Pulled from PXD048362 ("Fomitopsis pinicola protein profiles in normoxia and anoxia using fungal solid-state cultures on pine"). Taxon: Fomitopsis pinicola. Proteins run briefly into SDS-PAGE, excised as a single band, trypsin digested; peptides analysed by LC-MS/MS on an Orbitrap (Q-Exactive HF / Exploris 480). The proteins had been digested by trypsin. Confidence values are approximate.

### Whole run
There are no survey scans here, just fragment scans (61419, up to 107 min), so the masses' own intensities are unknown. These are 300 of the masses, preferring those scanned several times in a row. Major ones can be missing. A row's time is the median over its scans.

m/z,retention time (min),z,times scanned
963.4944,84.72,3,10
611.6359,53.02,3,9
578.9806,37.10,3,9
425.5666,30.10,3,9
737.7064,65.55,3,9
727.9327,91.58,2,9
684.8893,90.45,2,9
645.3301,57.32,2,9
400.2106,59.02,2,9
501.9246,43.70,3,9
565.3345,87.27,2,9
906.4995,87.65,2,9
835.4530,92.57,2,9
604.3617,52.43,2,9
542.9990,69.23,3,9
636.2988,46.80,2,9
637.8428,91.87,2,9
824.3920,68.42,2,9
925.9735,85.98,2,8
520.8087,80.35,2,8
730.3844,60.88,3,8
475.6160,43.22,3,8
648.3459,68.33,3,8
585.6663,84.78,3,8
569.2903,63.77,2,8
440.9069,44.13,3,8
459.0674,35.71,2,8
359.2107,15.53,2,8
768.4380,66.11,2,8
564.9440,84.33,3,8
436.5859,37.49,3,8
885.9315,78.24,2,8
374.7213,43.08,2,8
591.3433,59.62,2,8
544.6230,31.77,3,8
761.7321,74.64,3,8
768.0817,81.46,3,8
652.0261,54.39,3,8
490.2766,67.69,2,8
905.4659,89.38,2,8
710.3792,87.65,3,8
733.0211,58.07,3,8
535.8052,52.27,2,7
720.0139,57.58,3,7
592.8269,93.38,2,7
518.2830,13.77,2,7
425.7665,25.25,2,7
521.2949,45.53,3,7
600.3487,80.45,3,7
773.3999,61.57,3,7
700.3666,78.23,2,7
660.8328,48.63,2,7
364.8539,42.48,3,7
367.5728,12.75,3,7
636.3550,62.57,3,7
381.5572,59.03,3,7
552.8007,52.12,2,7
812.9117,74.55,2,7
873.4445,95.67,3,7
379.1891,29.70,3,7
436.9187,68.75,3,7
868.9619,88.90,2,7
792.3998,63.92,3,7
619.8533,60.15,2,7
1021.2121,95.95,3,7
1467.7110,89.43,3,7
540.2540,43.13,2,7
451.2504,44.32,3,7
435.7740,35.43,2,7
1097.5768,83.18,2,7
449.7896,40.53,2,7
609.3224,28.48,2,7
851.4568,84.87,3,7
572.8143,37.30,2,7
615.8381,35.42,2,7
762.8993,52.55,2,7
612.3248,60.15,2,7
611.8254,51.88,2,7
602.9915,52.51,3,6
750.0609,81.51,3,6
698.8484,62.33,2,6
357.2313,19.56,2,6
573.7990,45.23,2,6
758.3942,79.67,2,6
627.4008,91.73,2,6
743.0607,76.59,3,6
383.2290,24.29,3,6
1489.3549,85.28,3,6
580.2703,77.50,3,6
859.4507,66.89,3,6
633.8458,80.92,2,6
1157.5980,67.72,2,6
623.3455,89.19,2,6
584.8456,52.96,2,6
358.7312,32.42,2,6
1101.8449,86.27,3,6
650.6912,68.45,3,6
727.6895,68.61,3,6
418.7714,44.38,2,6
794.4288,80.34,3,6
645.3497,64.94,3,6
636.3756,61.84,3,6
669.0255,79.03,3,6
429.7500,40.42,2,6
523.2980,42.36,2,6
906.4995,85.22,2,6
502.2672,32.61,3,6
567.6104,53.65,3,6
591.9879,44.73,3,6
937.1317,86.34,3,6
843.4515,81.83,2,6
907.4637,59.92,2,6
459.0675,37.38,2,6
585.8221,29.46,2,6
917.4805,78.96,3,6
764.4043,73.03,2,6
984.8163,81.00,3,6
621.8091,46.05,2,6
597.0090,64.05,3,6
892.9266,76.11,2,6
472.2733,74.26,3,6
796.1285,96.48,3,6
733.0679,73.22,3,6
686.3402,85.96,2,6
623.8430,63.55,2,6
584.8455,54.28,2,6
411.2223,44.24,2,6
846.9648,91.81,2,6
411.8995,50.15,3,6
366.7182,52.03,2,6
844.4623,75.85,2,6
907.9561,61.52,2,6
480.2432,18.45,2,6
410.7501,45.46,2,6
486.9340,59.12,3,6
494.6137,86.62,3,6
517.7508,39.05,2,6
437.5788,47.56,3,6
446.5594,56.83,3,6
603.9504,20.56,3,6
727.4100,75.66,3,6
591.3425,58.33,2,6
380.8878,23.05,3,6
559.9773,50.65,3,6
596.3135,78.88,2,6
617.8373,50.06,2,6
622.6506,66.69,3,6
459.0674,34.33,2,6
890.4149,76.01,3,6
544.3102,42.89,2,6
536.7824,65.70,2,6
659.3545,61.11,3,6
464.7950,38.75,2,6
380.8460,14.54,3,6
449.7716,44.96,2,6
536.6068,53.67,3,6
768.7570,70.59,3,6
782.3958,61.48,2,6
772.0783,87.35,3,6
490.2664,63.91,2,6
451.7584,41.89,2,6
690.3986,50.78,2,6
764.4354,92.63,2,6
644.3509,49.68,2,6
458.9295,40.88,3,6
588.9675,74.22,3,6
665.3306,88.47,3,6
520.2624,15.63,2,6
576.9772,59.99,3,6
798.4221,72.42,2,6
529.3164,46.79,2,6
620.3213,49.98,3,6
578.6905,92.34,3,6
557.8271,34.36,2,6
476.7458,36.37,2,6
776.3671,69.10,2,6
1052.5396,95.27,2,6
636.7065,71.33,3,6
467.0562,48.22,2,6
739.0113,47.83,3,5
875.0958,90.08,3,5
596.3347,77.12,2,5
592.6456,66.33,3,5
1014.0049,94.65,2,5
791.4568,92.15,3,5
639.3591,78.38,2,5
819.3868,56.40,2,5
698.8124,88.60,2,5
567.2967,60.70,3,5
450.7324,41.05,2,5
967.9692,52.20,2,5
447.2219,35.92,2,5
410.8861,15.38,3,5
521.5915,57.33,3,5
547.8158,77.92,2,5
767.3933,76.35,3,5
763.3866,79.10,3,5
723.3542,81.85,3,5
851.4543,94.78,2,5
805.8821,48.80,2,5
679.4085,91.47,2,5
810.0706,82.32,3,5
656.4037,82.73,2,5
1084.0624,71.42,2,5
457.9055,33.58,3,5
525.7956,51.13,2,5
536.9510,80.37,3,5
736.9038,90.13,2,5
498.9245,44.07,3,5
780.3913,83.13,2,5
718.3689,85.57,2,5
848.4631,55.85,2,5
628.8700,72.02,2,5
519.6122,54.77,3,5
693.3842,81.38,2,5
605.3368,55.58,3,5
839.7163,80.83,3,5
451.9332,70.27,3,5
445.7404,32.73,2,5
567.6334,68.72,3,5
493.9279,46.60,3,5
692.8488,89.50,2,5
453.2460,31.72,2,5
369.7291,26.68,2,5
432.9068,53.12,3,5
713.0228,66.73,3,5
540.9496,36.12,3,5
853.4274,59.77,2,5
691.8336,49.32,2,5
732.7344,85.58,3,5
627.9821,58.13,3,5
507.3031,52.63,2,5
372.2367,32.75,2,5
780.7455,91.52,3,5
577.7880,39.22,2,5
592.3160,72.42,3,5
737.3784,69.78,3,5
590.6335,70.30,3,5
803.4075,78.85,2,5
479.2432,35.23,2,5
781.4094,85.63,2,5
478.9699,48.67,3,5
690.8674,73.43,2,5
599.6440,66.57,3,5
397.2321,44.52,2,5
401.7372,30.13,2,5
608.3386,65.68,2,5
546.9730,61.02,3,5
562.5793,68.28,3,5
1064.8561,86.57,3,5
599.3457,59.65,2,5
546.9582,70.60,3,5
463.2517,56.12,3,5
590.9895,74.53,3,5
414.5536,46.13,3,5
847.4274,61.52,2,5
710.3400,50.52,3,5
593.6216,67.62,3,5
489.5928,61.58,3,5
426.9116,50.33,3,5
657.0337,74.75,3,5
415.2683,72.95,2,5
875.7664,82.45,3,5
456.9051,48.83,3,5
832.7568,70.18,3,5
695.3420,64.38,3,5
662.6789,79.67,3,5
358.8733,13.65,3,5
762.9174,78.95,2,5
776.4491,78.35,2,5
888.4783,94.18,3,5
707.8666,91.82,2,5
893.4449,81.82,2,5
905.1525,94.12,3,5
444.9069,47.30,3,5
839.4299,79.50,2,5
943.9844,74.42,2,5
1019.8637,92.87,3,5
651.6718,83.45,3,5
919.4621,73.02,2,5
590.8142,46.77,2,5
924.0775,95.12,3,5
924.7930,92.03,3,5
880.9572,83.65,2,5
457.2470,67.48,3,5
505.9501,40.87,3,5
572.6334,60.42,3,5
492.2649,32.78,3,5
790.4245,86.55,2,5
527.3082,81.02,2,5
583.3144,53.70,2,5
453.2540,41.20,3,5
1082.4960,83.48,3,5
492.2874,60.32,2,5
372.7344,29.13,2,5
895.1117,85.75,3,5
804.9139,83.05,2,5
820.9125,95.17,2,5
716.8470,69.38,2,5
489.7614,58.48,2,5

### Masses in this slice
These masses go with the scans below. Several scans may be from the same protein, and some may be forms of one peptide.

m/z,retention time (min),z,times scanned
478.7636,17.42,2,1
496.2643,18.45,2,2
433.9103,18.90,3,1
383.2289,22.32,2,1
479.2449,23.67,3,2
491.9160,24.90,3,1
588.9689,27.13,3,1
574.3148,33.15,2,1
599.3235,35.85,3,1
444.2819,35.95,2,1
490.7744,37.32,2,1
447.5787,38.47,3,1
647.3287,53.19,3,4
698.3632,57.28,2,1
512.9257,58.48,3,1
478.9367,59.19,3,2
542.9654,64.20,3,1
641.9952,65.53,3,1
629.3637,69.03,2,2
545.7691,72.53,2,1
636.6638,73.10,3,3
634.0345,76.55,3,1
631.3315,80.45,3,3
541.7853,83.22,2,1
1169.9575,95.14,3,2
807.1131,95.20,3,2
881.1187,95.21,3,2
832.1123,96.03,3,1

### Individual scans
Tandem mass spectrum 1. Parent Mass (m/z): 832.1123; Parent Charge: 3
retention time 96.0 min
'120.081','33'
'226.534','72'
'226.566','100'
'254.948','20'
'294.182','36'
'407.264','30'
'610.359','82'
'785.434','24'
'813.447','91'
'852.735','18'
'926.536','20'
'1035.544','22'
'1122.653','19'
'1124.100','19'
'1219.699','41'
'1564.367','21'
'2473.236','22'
Candidates:
  FVYSSSATVYGIPPVIPIPETTR, uncertain, 60%
Protein: NAD-dependent epimerase/dehydratase domain-containing protein (FOMPIDRAFT_1028703, S8EEI0, Fomitopsis schrenkii), if the peptide is right
Fragment assignments:
y7	813.447
y11++	610.359
y11	1219.699
int(PPV)	294.182
imm(F)	120.081
int(IPPV)	407.264
y8	926.536
y10	1122.653

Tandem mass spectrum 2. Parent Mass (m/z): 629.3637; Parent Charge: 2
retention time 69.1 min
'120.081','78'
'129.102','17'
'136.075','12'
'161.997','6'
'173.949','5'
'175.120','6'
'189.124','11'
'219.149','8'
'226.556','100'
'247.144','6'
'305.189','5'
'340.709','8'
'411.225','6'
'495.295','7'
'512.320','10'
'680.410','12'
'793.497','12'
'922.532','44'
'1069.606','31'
Candidates:
  KLVGNPALEFVA, secure, 99%
Protein: GTP-binding nuclear protein (FOMPIDRAFT_1021148, S8EPI9, Fomitopsis schrenkii)
Fragment assignments:
imm(F)	120.081
b9	922.532
b10	1069.606
b8	793.497
b7	680.410
y2	189.124
b5	512.320
b7++	340.709
int(FV-CO)	219.149
b5-NH3	495.295
int(FV)	247.144
int(PALE)	411.225
b6++	305.189

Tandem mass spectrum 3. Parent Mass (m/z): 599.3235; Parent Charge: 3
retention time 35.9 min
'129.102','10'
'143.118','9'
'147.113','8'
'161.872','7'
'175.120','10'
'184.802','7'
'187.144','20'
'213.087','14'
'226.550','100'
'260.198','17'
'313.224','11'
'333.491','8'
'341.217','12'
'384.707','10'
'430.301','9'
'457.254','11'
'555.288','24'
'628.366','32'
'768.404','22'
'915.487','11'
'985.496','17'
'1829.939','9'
Candidates:
  RKGDVPDLTADPALAEK, probable, 90%
Protein: NAD-dependent epimerase/dehydratase domain-containing protein (FOMPIDRAFT_1028703, S8EEI0, Fomitopsis schrenkii)
Fragment assignments:
y6	628.366
b7	768.404
b4	457.254
y9	915.487
b7++	384.707
y1-H2O	129.102
y1	147.113

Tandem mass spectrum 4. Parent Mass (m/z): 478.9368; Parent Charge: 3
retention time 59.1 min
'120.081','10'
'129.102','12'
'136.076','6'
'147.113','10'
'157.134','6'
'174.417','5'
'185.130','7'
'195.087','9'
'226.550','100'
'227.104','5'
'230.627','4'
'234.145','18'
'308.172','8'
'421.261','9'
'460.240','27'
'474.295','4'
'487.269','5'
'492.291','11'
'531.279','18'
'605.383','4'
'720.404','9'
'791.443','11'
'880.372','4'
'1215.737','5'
Candidates:
  GHLLALDALAPESK, secure, 99%
Protein: NAD-dependent epimerase/dehydratase domain-containing protein (FOMPIDRAFT_1028703, S8EEI0, Fomitopsis schrenkii)
Fragment assignments:
y4	460.240
y2	234.145
y5	531.279
y1-H2O	129.102
b8	791.443
b5	492.291
y1	147.113
b2	195.087
b4	421.261
b7	720.404
b3	308.172
int(LA)	185.130
int(LA-CO)	157.134
int(PE)	227.104
y4++	230.627
b6	605.383

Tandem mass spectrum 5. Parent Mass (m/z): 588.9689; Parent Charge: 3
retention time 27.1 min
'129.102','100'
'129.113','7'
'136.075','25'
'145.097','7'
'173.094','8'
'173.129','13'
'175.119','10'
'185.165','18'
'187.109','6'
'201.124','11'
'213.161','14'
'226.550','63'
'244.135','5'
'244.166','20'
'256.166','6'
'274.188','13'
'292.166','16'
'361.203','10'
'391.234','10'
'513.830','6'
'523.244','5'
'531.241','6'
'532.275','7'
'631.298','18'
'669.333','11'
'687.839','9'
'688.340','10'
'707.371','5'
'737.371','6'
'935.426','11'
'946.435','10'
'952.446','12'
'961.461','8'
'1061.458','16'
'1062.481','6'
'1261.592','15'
Candidates:
  YKVISIDNYHNSSPK, secure, 99%
Protein: NAD-dependent epimerase/dehydratase domain-containing protein (FOMPIDRAFT_1028703, S8EEI0, Fomitopsis schrenkii)
Fragment assignments:
y1-H2O	129.102
imm(Y)	136.075
y2	244.166
y11++	631.298
b2	292.166
y9	1061.458
y11	1261.592
y6	669.333
y12++ isotope	688.340
y8	946.435
b3	391.234
y12++	687.839
y5	532.275
y9++	531.241
y13++	737.371

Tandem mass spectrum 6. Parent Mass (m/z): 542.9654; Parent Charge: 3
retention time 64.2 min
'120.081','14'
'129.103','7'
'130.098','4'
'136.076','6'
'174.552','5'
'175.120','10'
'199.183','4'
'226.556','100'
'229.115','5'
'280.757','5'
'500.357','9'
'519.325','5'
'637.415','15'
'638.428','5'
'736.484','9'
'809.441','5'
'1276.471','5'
Candidates:
  QESSSASTLVHVLLR, probable, 90%
Protein: SEC7 domain-containing protein (FOMPIDRAFT_149899, S8FQX6, Fomitopsis schrenkii)
Fragment assignments:
y5	637.415
y1	175.120
y6	736.484
y4	500.357
y9++	519.325

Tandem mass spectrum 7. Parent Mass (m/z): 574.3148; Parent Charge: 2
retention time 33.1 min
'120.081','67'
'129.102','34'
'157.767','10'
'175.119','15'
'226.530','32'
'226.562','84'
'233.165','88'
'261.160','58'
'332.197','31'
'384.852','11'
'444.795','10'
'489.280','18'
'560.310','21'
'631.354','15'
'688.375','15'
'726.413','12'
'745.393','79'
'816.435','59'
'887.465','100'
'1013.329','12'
Candidates:
  FLAAGGAAGAVSR, secure, 99%
Protein: EF-hand domain-containing protein (FOMPIDRAFT_149969, S8EKC6, Fomitopsis schrenkii)
Fragment assignments:
y11	887.465
a2	233.165
y9	745.393
imm(F)	120.081
y10	816.435
b2	261.160
b3	332.197
y6	560.310
y5	489.280
y8	688.375
y1	175.119
y7	631.354

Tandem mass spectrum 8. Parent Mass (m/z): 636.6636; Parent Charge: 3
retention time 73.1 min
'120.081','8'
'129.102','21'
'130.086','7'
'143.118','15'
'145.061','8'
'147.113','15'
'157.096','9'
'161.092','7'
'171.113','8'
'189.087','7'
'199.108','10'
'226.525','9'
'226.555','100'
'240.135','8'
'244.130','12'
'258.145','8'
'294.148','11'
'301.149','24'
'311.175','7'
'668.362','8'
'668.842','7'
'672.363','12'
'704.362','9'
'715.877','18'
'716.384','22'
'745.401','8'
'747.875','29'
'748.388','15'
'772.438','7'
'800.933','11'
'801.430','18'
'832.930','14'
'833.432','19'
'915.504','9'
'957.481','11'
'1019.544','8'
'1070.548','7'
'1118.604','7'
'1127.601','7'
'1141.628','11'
Candidates:
  SGVGISAMSVLRPDLMM(+15.99)K, probable, 90%
  SGVGISAMSVLRPDLM(+15.99)MK, outside chance, 5%
Same sequence; the site is what is uncertain.
Protein: V-type proton ATPase proteolipid subunit (DAEQUDRAFT_769933, A0A165LB43, Daedalea quercina)
Fragment assignments (top candidate):
y13++	747.875
b4	301.149
y13-CH4SO++ isotope	716.384
y1-H2O	129.102
y15++ isotope	833.432
y15-CH4SO++ isotope	801.430
y13-CH4SO++	715.877
y1	147.113
y15++	832.930
b3	244.130
y12-CH4SO++	672.363
y2	294.148
y15-CH4SO++	800.933
y12++	704.362
b2	145.061
int(GIS-H2O)	240.135
y8	1019.544
int(GIS)	258.145
y1-NH3	130.086
y11++	668.842
y9	1118.604

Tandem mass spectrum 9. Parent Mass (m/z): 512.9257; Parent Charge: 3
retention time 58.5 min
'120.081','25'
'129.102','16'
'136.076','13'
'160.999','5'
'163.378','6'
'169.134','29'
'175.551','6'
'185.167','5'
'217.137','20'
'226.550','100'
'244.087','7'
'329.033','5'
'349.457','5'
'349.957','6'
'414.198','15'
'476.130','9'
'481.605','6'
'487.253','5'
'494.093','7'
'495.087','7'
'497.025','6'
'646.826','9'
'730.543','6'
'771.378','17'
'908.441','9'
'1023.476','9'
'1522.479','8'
Candidates:
  LMGVLDHSYQFAR, probable, 90%
Protein: SEC7 domain-containing protein (FOMPIDRAFT_149899, S8FQX6, Fomitopsis schrenkii)
Fragment assignments:
imm(F)	120.081
a2	217.137
y6	771.378
imm(Y)	136.076
y7	908.441
y8	1023.476
y11++	646.826

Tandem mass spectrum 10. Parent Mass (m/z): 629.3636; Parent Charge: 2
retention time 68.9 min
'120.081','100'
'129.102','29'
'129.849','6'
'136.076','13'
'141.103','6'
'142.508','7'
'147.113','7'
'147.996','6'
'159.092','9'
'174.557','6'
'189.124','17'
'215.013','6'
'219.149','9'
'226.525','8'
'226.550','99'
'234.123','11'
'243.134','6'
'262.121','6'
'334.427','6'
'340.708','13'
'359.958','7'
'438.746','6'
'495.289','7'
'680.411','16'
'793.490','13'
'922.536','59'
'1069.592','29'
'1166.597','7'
Same precursor as scan 2 and at about the same time. The peaks in common include that scan's b7, b7++, b8, b9, b10 and y2.
Candidates:
  KLVGNPALEFVA, probable, 85%
Protein: GTP-binding nuclear protein (FOMPIDRAFT_1021148, S8EPI9, Fomitopsis schrenkii)
Fragment assignments:
imm(F)	120.081
b9	922.536
b10	1069.592
y2	189.124
b7	680.411
b8	793.490
b7++	340.708
b5-NH3	495.289
int(LE)	243.134

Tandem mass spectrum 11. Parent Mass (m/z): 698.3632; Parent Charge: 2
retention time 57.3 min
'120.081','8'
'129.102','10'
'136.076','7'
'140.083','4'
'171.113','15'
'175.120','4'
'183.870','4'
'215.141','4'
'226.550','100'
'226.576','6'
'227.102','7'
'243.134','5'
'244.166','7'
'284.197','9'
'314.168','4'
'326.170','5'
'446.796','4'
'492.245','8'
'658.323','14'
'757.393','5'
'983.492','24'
Candidates:
  VALEPEVPADMPK, secure, 99%
Protein: Ribosome assembly protein 1 (FOMPIDRAFT_1111715, S8EQH5, Fomitopsis schrenkii)
Fragment assignments:
y9	983.492
b2	171.113
y6	658.323
y1-H2O	129.102
b3	284.197
y9++	492.245
y2	244.166
y7	757.393
int(PEV)	326.170

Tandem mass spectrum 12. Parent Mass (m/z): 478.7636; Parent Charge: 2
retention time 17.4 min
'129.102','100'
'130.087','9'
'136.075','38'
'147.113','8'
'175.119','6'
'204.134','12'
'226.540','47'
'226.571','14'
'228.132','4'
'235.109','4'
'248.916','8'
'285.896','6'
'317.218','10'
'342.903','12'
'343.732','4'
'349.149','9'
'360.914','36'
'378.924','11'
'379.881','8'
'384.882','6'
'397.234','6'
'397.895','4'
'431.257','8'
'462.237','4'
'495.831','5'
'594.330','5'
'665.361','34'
Candidates:
  YKAYNLGK, secure, 99%
Protein: NAD-dependent epimerase/dehydratase domain-containing protein (FOMPIDRAFT_1028703, S8EEI0, Fomitopsis schrenkii)
Fragment assignments:
y1-H2O	129.102
imm(Y)	136.075
y6	665.361
y2	204.134
y3	317.218
int(AYN)	349.149
y1-NH3	130.087
y1	147.113
y4	431.257
y7++	397.234
y5	594.330
int(AYNL)	462.237

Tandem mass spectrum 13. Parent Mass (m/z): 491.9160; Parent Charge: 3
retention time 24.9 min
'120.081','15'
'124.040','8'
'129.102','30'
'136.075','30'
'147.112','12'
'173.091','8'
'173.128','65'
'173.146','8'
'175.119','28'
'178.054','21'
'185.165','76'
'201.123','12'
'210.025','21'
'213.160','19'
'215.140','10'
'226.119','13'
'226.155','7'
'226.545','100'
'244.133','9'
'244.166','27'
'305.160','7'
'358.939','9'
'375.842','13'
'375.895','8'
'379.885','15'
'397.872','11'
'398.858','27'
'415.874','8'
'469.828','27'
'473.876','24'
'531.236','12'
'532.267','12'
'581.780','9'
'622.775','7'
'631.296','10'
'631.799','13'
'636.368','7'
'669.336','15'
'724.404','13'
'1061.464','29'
Compared with scan 5, the neutral mass is about 291.16 Da lighter. Recurring here: scan 5's y2, y5, y6, y9, y9++ and y11++.
Candidates:
  VISIDNYHNSSPK, secure, 99%
Protein: NAD-dependent epimerase/dehydratase domain-containing protein (FOMPIDRAFT_1028703, S8EEI0, Fomitopsis schrenkii)
Fragment assignments:
a2	185.165
y1-H2O	129.102
imm(Y)	136.075
y9	1061.464
y2	244.166
b2	213.160
y6	669.336
y11++ isotope	631.799
y9++	531.236
y5	532.267
y1	147.112
y11++	631.296
y2-H2O	226.155
y11-NH3++	622.775

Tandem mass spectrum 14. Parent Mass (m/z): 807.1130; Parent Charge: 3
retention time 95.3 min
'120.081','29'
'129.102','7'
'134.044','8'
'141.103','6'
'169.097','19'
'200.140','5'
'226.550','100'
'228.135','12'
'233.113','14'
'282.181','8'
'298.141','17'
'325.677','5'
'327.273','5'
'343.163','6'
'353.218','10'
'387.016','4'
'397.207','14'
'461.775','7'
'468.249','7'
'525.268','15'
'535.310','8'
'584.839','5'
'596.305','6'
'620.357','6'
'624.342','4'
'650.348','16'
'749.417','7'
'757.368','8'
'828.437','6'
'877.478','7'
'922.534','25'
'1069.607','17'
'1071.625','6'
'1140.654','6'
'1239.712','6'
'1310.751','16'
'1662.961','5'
Candidates:
  KLVGNPALEFVAAPALAPAEVQVD, probable, 90%
Protein: GTP-binding nuclear protein (FOMPIDRAFT_1021148, S8EPI9, Fomitopsis schrenkii)
Fragment assignments:
imm(F)	120.081
b9	922.534
b10	1069.607
int(PAE)	298.141
b13	1310.751
int(PAEVQ)	525.268
int(PAEV)	397.207
y2	233.113
int(APAL)	353.218
y7	757.368
y1	134.044
b10++	535.310
int(PAL)	282.181
b9++	461.775
y3-H2O	343.163
b12	1239.712
b12++	620.357
b17	1662.961
b11++	584.839

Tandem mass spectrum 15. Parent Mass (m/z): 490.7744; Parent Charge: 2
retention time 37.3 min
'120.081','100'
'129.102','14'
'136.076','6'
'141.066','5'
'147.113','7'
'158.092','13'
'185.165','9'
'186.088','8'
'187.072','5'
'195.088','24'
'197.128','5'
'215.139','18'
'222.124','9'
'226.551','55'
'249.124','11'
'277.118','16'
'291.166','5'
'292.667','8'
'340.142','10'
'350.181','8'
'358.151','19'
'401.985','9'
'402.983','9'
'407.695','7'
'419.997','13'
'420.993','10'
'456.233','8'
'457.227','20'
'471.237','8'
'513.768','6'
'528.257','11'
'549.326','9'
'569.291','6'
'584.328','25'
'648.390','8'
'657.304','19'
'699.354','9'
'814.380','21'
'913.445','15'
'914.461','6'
Candidates:
  NAFVTTLSK, secure, 99%
Protein: SEC7 domain-containing protein (FOMPIDRAFT_149899, S8FQX6, Fomitopsis schrenkii)
Fragment assignments:
imm(F)	120.081
y1-H2O	129.102
a2	158.092
y5	549.326
y6	648.390
b2	186.088
y1	147.113

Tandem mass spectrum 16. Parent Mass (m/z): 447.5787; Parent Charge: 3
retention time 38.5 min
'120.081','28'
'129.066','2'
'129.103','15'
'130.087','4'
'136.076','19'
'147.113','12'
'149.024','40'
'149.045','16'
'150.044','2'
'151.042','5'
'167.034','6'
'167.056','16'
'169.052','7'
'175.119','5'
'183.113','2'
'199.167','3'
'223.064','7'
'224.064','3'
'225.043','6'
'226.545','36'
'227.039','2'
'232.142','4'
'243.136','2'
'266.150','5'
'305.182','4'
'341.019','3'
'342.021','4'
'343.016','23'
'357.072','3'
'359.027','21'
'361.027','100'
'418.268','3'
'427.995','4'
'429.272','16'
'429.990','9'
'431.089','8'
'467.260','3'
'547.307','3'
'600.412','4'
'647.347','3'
Candidates:
  KNIQYFEISAK, secure, 99%
Protein: GTP-binding nuclear protein (FOMPIDRAFT_1021148, S8EPI9, Fomitopsis schrenkii)
Fragment assignments:
imm(F)	120.081
imm(Y)	136.076
y1-H2O	129.103
y1	147.113
y3	305.182
y1-NH3	130.087
y4	418.268
y5	547.307
b4-NH3	467.260
b5	647.347

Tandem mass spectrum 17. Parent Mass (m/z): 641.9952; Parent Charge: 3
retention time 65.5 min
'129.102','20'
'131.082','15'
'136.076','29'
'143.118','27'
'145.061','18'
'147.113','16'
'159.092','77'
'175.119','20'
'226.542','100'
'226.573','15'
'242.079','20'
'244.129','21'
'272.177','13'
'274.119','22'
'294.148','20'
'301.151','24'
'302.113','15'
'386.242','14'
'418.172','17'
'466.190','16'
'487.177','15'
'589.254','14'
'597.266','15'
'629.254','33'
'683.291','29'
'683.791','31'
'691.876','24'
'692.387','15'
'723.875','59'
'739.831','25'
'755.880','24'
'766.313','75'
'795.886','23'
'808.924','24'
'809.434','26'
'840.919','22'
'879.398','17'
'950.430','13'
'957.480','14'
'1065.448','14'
Relative to scan 8, the neutral mass is about 15.99 Da heavier. The peaks in common include scan 8's b2, b3, b4, y1 and y2. Moved by the same mass, divided by the ion's charge: scan 8's y13++ to 755.880, y15++ to 840.919.
Candidates:
  SGVGISAM(+15.99)SVLRPDLMM(+15.99)K, uncertain, 60%
  SGVGISAMSVLRPDLM(+15.99)M(+15.99)K, outside chance, 25%
  SGVGISAM(+15.99)SVLRPDLM(+15.99)MK, outside chance, 5%
Same sequence; the site is what is uncertain.
Protein: V-type proton ATPase proteolipid subunit (DAEQUDRAFT_769933, A0A165LB43, Daedalea quercina)
Fragment assignments (top candidate):
y13-CH4SO++	723.875
y13++	755.880
b4	301.151
y15-CH4SO++	808.924
y15++	840.919
b3	244.129
y2	294.148
y1-H2O	129.102
b2	145.061
y1	147.113
Looks chimeric with: GSDWLGDQDAIHYMC(+57.02)R/3 at m/z 641.94, with y1 175.119, y3 466.190, y4 629.254, y5 766.313, y6 879.398, y7 950.430

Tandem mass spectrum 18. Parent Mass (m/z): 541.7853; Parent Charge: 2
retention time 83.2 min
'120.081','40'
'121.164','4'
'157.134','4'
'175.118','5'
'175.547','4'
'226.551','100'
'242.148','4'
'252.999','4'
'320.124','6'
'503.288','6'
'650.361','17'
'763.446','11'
Candidates:
  DGFLFLTNR, secure, 99%
Protein: Vacuolar membrane-associated protein IML1 (FOMPIDRAFT_1050964, S8FKW7, Fomitopsis schrenkii)
Fragment assignments:
imm(F)	120.081
y5	650.361
y6	763.446
y4	503.288
b3	320.124
y1	175.118

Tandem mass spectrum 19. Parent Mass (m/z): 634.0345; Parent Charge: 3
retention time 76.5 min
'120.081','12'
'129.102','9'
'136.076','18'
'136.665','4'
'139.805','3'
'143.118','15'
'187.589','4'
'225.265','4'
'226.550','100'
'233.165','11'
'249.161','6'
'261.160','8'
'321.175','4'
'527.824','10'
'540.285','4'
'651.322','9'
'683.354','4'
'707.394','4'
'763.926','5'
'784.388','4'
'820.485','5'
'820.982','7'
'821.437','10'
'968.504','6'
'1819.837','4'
Candidates:
  IFLITRPPDLGGVSLSSK, uncertain, 60%
Protein: EF-hand domain-containing protein (FOMPIDRAFT_149969, S8EKC6, Fomitopsis schrenkii), if the peptide is right
Fragment assignments:
imm(F)	120.081
a2	233.165
y1-H2O	129.102
b2	261.160
y16++ isotope	820.982
y16++	820.485
y15++	763.926
y3	321.175
y14++	707.394

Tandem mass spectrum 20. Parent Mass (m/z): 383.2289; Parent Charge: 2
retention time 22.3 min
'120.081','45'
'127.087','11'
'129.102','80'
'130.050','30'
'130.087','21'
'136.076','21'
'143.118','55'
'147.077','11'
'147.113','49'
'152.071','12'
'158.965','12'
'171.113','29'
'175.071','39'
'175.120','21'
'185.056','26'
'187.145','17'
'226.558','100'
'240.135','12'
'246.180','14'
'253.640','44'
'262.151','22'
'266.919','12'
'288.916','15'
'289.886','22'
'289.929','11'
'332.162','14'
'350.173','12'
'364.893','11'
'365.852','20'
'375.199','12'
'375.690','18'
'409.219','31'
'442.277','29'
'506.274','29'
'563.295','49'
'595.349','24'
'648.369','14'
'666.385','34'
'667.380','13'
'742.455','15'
Candidates:
  VATTFVK, uncertain, 55%
Protein: SEC7 domain-containing protein (FOMPIDRAFT_149899, S8FQX6, Fomitopsis schrenkii), if the peptide is right
Fragment assignments:
y1-H2O	129.102
a2	143.118
y1	147.113
imm(F)	120.081
y6	666.385
b2	171.113
y5	595.349
y1-NH3	130.087
y6-H2O	648.369
int(TTF-H2O)	332.162
y2	246.180
int(TTF)	350.173

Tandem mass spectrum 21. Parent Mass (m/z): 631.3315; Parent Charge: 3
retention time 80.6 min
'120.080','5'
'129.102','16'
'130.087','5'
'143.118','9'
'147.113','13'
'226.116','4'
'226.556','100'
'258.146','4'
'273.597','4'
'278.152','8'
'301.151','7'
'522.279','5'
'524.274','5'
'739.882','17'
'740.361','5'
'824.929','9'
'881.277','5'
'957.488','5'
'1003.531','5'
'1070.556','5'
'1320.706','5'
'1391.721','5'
Against scan 8, the neutral mass is about 16.00 Da lighter. Recurring here: that scan's b4 and y1. Shifted by that mass, divided by the ion's charge: that scan's y2 to 278.152, y8 to 1003.531, y13++ to 739.882, y15++ to 824.929.
Candidates:
  SGVGISAMSVLRPDLMMK, secure, 99%
Protein: V-type proton ATPase proteolipid subunit (DAEQUDRAFT_769933, A0A165LB43, Daedalea quercina)
Fragment assignments:
y13++	739.882
y1-H2O	129.102
y1	147.113
y15++	824.929
y2	278.152
b4	301.151
y4	522.279
y8	1003.531
y11	1320.706
y1-NH3	130.087
y12	1391.721
int(GIS)	258.146
b3-H2O	226.116

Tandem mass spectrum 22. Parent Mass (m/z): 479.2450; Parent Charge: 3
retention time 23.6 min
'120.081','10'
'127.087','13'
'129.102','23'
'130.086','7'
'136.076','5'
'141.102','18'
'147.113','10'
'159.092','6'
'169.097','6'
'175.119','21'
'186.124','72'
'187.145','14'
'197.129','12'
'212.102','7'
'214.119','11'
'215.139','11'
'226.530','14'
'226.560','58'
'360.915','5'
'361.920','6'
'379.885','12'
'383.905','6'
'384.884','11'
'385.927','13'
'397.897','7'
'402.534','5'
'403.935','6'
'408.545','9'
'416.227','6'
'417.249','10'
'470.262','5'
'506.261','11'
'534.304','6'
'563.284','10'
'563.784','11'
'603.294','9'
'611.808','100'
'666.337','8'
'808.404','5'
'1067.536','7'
Candidates:
  NVPNWHRDLER, secure, 99%
Protein: GTP-binding nuclear protein (FOMPIDRAFT_1021148, S8EPI9, Fomitopsis schrenkii)
Fragment assignments:
y9++	611.808
a2	186.124
y1	175.119
int(VP)	197.129
y8++ isotope	563.784
y7++	506.261
b2	214.119
y3	417.249
y8++	563.284
y9-NH3++	603.294
int(PN)	212.102
imm(W)	159.092
y6-NH3	808.404

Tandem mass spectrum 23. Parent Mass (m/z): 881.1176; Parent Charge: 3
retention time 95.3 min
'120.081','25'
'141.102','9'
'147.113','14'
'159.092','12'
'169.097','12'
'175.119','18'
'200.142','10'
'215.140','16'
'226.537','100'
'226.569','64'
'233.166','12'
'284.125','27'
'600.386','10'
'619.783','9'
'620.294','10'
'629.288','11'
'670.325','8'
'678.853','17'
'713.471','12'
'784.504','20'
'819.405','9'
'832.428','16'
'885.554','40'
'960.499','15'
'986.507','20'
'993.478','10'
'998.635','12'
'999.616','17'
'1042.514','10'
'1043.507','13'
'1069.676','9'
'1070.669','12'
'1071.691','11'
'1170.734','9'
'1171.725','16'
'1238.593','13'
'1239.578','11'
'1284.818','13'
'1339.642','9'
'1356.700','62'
Candidates: not identified
Some peaks fit a peptide that may have been co-isolated: FLQGQQSHDNTVLTAITALNVVIR/3 at m/z 880.15, with y1 175.119, y5 600.386, y6 713.471, y7 784.504, y8 885.554, y9 998.635, y10 1069.676

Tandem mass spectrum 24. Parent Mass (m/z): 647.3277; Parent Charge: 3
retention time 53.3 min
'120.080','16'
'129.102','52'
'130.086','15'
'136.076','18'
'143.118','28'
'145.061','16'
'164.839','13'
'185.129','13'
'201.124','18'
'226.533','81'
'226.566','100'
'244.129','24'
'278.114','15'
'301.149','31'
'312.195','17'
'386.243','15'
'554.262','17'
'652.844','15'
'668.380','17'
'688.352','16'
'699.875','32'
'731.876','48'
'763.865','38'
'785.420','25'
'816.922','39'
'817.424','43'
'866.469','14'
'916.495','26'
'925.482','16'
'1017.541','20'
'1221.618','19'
Candidates:
  SGVGISAM(+15.99)SVLRPDLMM(+31.99)K, outside chance, 20%
  SGVGISAM(+15.99)SVLRPDLM(+31.99)MK, outside chance, 15%
Same sequence; the site is what is uncertain.
Protein: V-type proton ATPase proteolipid subunit (DAEQUDRAFT_769933, A0A165LB43, Daedalea quercina), if the peptide is right
Fragment assignments (top candidate):
y1-H2O	129.102
y13++	763.865
b4	301.149
b3	244.129
y8-H2O	1017.541
y10	1221.618
y4	554.262
b2	145.061
y1-NH3	130.086

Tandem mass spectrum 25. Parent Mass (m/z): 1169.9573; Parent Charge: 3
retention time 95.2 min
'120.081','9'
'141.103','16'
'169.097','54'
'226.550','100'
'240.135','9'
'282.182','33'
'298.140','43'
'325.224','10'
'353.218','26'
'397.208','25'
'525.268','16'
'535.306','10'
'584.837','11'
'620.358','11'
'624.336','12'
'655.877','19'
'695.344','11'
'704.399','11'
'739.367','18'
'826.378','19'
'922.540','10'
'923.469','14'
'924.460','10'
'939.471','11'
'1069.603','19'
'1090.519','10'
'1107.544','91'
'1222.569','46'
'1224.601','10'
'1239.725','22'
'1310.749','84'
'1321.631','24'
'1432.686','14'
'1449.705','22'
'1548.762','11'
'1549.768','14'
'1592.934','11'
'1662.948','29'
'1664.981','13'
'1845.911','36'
Against scan 14, the neutral mass is about 1088.53 Da heavier. Shared peaks include that scan's b9, b10, b10++, b11++, b12, b12++, b13 and b17. Shifted by that mass: that scan's y1 to 1222.569 (y10 here), y2 to 1321.631 (y11 here), y7 to 1845.911 (y16 here).
Candidates:
  KLVGNPALEFVAAPALAPAEVQVDPALMEQYQK, probable, 90%
Protein: GTP-binding nuclear protein (FOMPIDRAFT_1021148, S8EPI9, Fomitopsis schrenkii)
Fragment assignments:
y9	1107.544
b13	1310.749
int(PA)	169.097
y10	1222.569
int(PAE)	298.140
y16	1845.911
int(PAL)	282.182
b17	1662.948
int(APAL)	353.218
int(PAEV)	397.208
y11	1321.631
b12	1239.725
y12	1449.705
b13++	655.877
y6	826.378
b10	1069.603
int(PAEVQ)	525.268
int(PA-CO)	141.103
y16++	923.469
y12-NH3	1432.686
y13 isotope	1549.768
int(PAEVQV)	624.336
b12++	620.358
y7	939.471
y13	1548.762
b11++	584.837
y5	695.344
b14++	704.399
b9	922.540
b10++	535.306
y9-NH3	1090.519
imm(F)	120.081
int(AAP)	240.135

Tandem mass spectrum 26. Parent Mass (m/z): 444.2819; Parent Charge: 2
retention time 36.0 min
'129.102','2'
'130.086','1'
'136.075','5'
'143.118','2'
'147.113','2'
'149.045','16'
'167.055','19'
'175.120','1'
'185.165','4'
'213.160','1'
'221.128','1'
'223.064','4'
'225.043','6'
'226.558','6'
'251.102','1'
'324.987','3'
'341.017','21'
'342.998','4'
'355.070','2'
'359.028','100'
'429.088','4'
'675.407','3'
Candidates:
  IVSTLNLK, probable, 90%
Protein: Ribosome assembly protein 1 (FOMPIDRAFT_1111715, S8EQH5, Fomitopsis schrenkii)
Fragment assignments:
a2	185.165
y6	675.407
y1-H2O	129.102
y1	147.113
y1-NH3	130.086
b2	213.160

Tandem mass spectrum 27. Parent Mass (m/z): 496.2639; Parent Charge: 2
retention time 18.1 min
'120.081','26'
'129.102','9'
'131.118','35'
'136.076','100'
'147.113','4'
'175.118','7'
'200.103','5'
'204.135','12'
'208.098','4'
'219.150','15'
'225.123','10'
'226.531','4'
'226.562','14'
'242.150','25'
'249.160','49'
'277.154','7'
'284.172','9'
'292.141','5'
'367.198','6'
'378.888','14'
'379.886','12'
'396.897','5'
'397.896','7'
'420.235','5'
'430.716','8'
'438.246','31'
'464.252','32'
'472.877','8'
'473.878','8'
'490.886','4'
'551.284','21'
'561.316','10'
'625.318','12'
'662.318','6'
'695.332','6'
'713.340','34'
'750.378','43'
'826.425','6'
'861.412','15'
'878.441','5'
Candidates:
  LQAQSPYGK, secure, 99%
Protein: NAD-dependent epimerase/dehydratase domain-containing protein (FOMPIDRAFT_1028703, S8EEI0, Fomitopsis schrenkii)
Fragment assignments:
imm(Y)	136.076
y7	750.378
y4	464.252
b2	242.150
y5	551.284
y8-NH3	861.412
y2	204.135
b2-NH3	225.123
y1-H2O	129.102
y8-H2O++	430.716
y6-NH3	662.318
y3	367.198
int(QA)	200.103
y8	878.441
y1	147.113

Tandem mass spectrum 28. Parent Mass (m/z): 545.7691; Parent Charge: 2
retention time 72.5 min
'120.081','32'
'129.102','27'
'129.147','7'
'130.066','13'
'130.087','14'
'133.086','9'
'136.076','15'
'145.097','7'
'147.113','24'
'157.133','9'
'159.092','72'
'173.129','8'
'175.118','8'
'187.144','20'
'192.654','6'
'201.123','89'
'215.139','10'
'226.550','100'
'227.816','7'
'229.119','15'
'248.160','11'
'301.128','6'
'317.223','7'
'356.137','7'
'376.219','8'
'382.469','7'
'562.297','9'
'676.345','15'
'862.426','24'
Candidates:
  DLWNWQTK, secure, 99%
Protein: NAD-dependent epimerase/dehydratase domain-containing protein (FOMPIDRAFT_1028703, S8EEI0, Fomitopsis schrenkii)
Fragment assignments:
a2	201.123
imm(W)	159.092
y1-H2O	129.102
y1	147.113
y6	862.426
y5	676.345
b2	229.119
y1-NH3	130.087
y2	248.160
y4	562.297
y3	376.219
int(WN)	301.128

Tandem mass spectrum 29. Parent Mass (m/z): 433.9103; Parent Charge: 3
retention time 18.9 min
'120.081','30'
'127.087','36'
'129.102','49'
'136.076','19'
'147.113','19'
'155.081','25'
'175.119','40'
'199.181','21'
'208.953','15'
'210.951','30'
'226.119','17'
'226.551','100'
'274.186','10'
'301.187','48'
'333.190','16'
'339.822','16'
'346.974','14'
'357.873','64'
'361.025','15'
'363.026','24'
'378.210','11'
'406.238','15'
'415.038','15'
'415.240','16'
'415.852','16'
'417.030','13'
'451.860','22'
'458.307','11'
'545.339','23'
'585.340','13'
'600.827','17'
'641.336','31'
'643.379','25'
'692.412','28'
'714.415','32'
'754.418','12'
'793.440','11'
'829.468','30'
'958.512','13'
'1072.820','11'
Candidates:
  VNKEHFSAIVR, secure, 99%
Protein: SEC7 domain-containing protein (FOMPIDRAFT_149899, S8FQX6, Fomitopsis schrenkii)
Fragment assignments:
y1	175.119
imm(F)	120.081
y7	829.468
y6	692.412
y5	545.339
y10++	600.827
y7++	415.240
y7-H2O++	406.238
y8	958.512
y4	458.307
y2	274.186
Looks chimeric with: GPAGALTPGK/2 at m/z 434.75, with y1 147.113, b2 155.081, b3 226.119, y3 301.187, y7 643.379, y8 714.415

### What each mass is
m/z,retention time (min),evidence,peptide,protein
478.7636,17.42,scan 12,YKAYNLGK,NAD-dependent epimerase/dehydratase domain-containing protein (S8EEI0)
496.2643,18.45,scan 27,LQAQSPYGK,NAD-dependent epimerase/dehydratase domain-containing protein (S8EEI0)
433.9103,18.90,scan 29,VNKEHFSAIVR,SEC7 domain-containing protein (S8FQX6)
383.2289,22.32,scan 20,VATTFVK (uncertain),"SEC7 domain-containing protein (S8FQX6), if the peptide is right"
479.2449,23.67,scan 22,NVPNWHRDLER,GTP-binding nuclear protein (S8EPI9)
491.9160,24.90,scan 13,VISIDNYHNSSPK,NAD-dependent epimerase/dehydratase domain-containing protein (S8EEI0)
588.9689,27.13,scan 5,YKVISIDNYHNSSPK,NAD-dependent epimerase/dehydratase domain-containing protein (S8EEI0)
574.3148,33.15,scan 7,FLAAGGAAGAVSR,EF-hand domain-containing protein (S8EKC6)
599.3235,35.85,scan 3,RKGDVPDLTADPALAEK,NAD-dependent epimerase/dehydratase domain-containing protein (S8EEI0)
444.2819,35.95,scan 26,IVSTLNLK,Ribosome assembly protein 1 (S8EQH5)
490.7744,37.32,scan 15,NAFVTTLSK,SEC7 domain-containing protein (S8FQX6)
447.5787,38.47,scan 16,KNIQYFEISAK,GTP-binding nuclear protein (S8EPI9)
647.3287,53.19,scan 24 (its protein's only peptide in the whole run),SGVGISAM(+15.99)SVLRPDLMM(+31.99)K (only a guess),"V-type proton ATPase proteolipid subunit (A0A165LB43), if the peptide is right (rests on one peptide)"
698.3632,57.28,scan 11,VALEPEVPADMPK,Ribosome assembly protein 1 (S8EQH5)
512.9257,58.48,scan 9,LMGVLDHSYQFAR,SEC7 domain-containing protein (S8FQX6)
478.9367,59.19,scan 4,GHLLALDALAPESK,NAD-dependent epimerase/dehydratase domain-containing protein (S8EEI0)
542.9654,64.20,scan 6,QESSSASTLVHVLLR,SEC7 domain-containing protein (S8FQX6)
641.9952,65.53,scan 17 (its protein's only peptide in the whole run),SGVGISAM(+15.99)SVLRPDLMM(+15.99)K (site uncertain),V-type proton ATPase proteolipid subunit (A0A165LB43) (rests on one peptide)
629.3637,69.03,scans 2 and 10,KLVGNPALEFVA,GTP-binding nuclear protein (S8EPI9)
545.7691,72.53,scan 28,DLWNWQTK,NAD-dependent epimerase/dehydratase domain-containing protein (S8EEI0)
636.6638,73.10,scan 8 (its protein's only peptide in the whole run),SGVGISAMSVLRPDLMM(+15.99)K (site uncertain),V-type proton ATPase proteolipid subunit (A0A165LB43) (rests on one peptide)
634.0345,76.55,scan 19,IFLITRPPDLGGVSLSSK (uncertain),"EF-hand domain-containing protein (S8EKC6), if the peptide is right"
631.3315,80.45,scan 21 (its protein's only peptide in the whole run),SGVGISAMSVLRPDLMMK,V-type proton ATPase proteolipid subunit (A0A165LB43) (rests on one peptide)
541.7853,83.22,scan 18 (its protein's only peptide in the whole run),DGFLFLTNR,Vacuolar membrane-associated protein IML1 (S8FKW7) (rests on one peptide)
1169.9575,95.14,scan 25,KLVGNPALEFVAAPALAPAEVQVDPALMEQYQK,GTP-binding nuclear protein (S8EPI9)
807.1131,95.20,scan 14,KLVGNPALEFVAAPALAPAEVQVD,GTP-binding nuclear protein (S8EPI9)
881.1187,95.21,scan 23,unknown,-
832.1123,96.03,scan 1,FVYSSSATVYGIPPVIPIPETTR (uncertain),"NAD-dependent epimerase/dehydratase domain-containing protein (S8EEI0), if the peptide is right"

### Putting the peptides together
- Scans 2, 10, 14, 16, 22 and 25: 5 peptides of GTP-binding nuclear protein (FOMPIDRAFT_1021148, S8EPI9, Fomitopsis schrenkii). These scans cover residues 98-108, 140-150 and 165-197 of its 214 residues.
- Scans 3, 4, 5, 12, 13, 27 and 28: 7 peptides of NAD-dependent epimerase/dehydratase domain-containing protein (FOMPIDRAFT_1028703, S8EEI0, Fomitopsis schrenkii). These scans cover residues 752-766, 886-894, 987-1000, 1011-1018, 1047-1063 and 1079-1086 of its 1094 residues. Scan 1 may belong here too.
- Scans 6, 9, 15 and 29: 4 peptides of SEC7 domain-containing protein (FOMPIDRAFT_149899, S8FQX6, Fomitopsis schrenkii). These scans cover residues 1029-1037, 1307-1317, 1637-1649 and 1676-1690 of its 1799 residues. Scan 20 may belong here too.
- Scans 11 and 26: 2 peptides of Ribosome assembly protein 1 (FOMPIDRAFT_1111715, S8EQH5, Fomitopsis schrenkii). These scans cover residues 328-335 and 623-635 of its 1073 residues.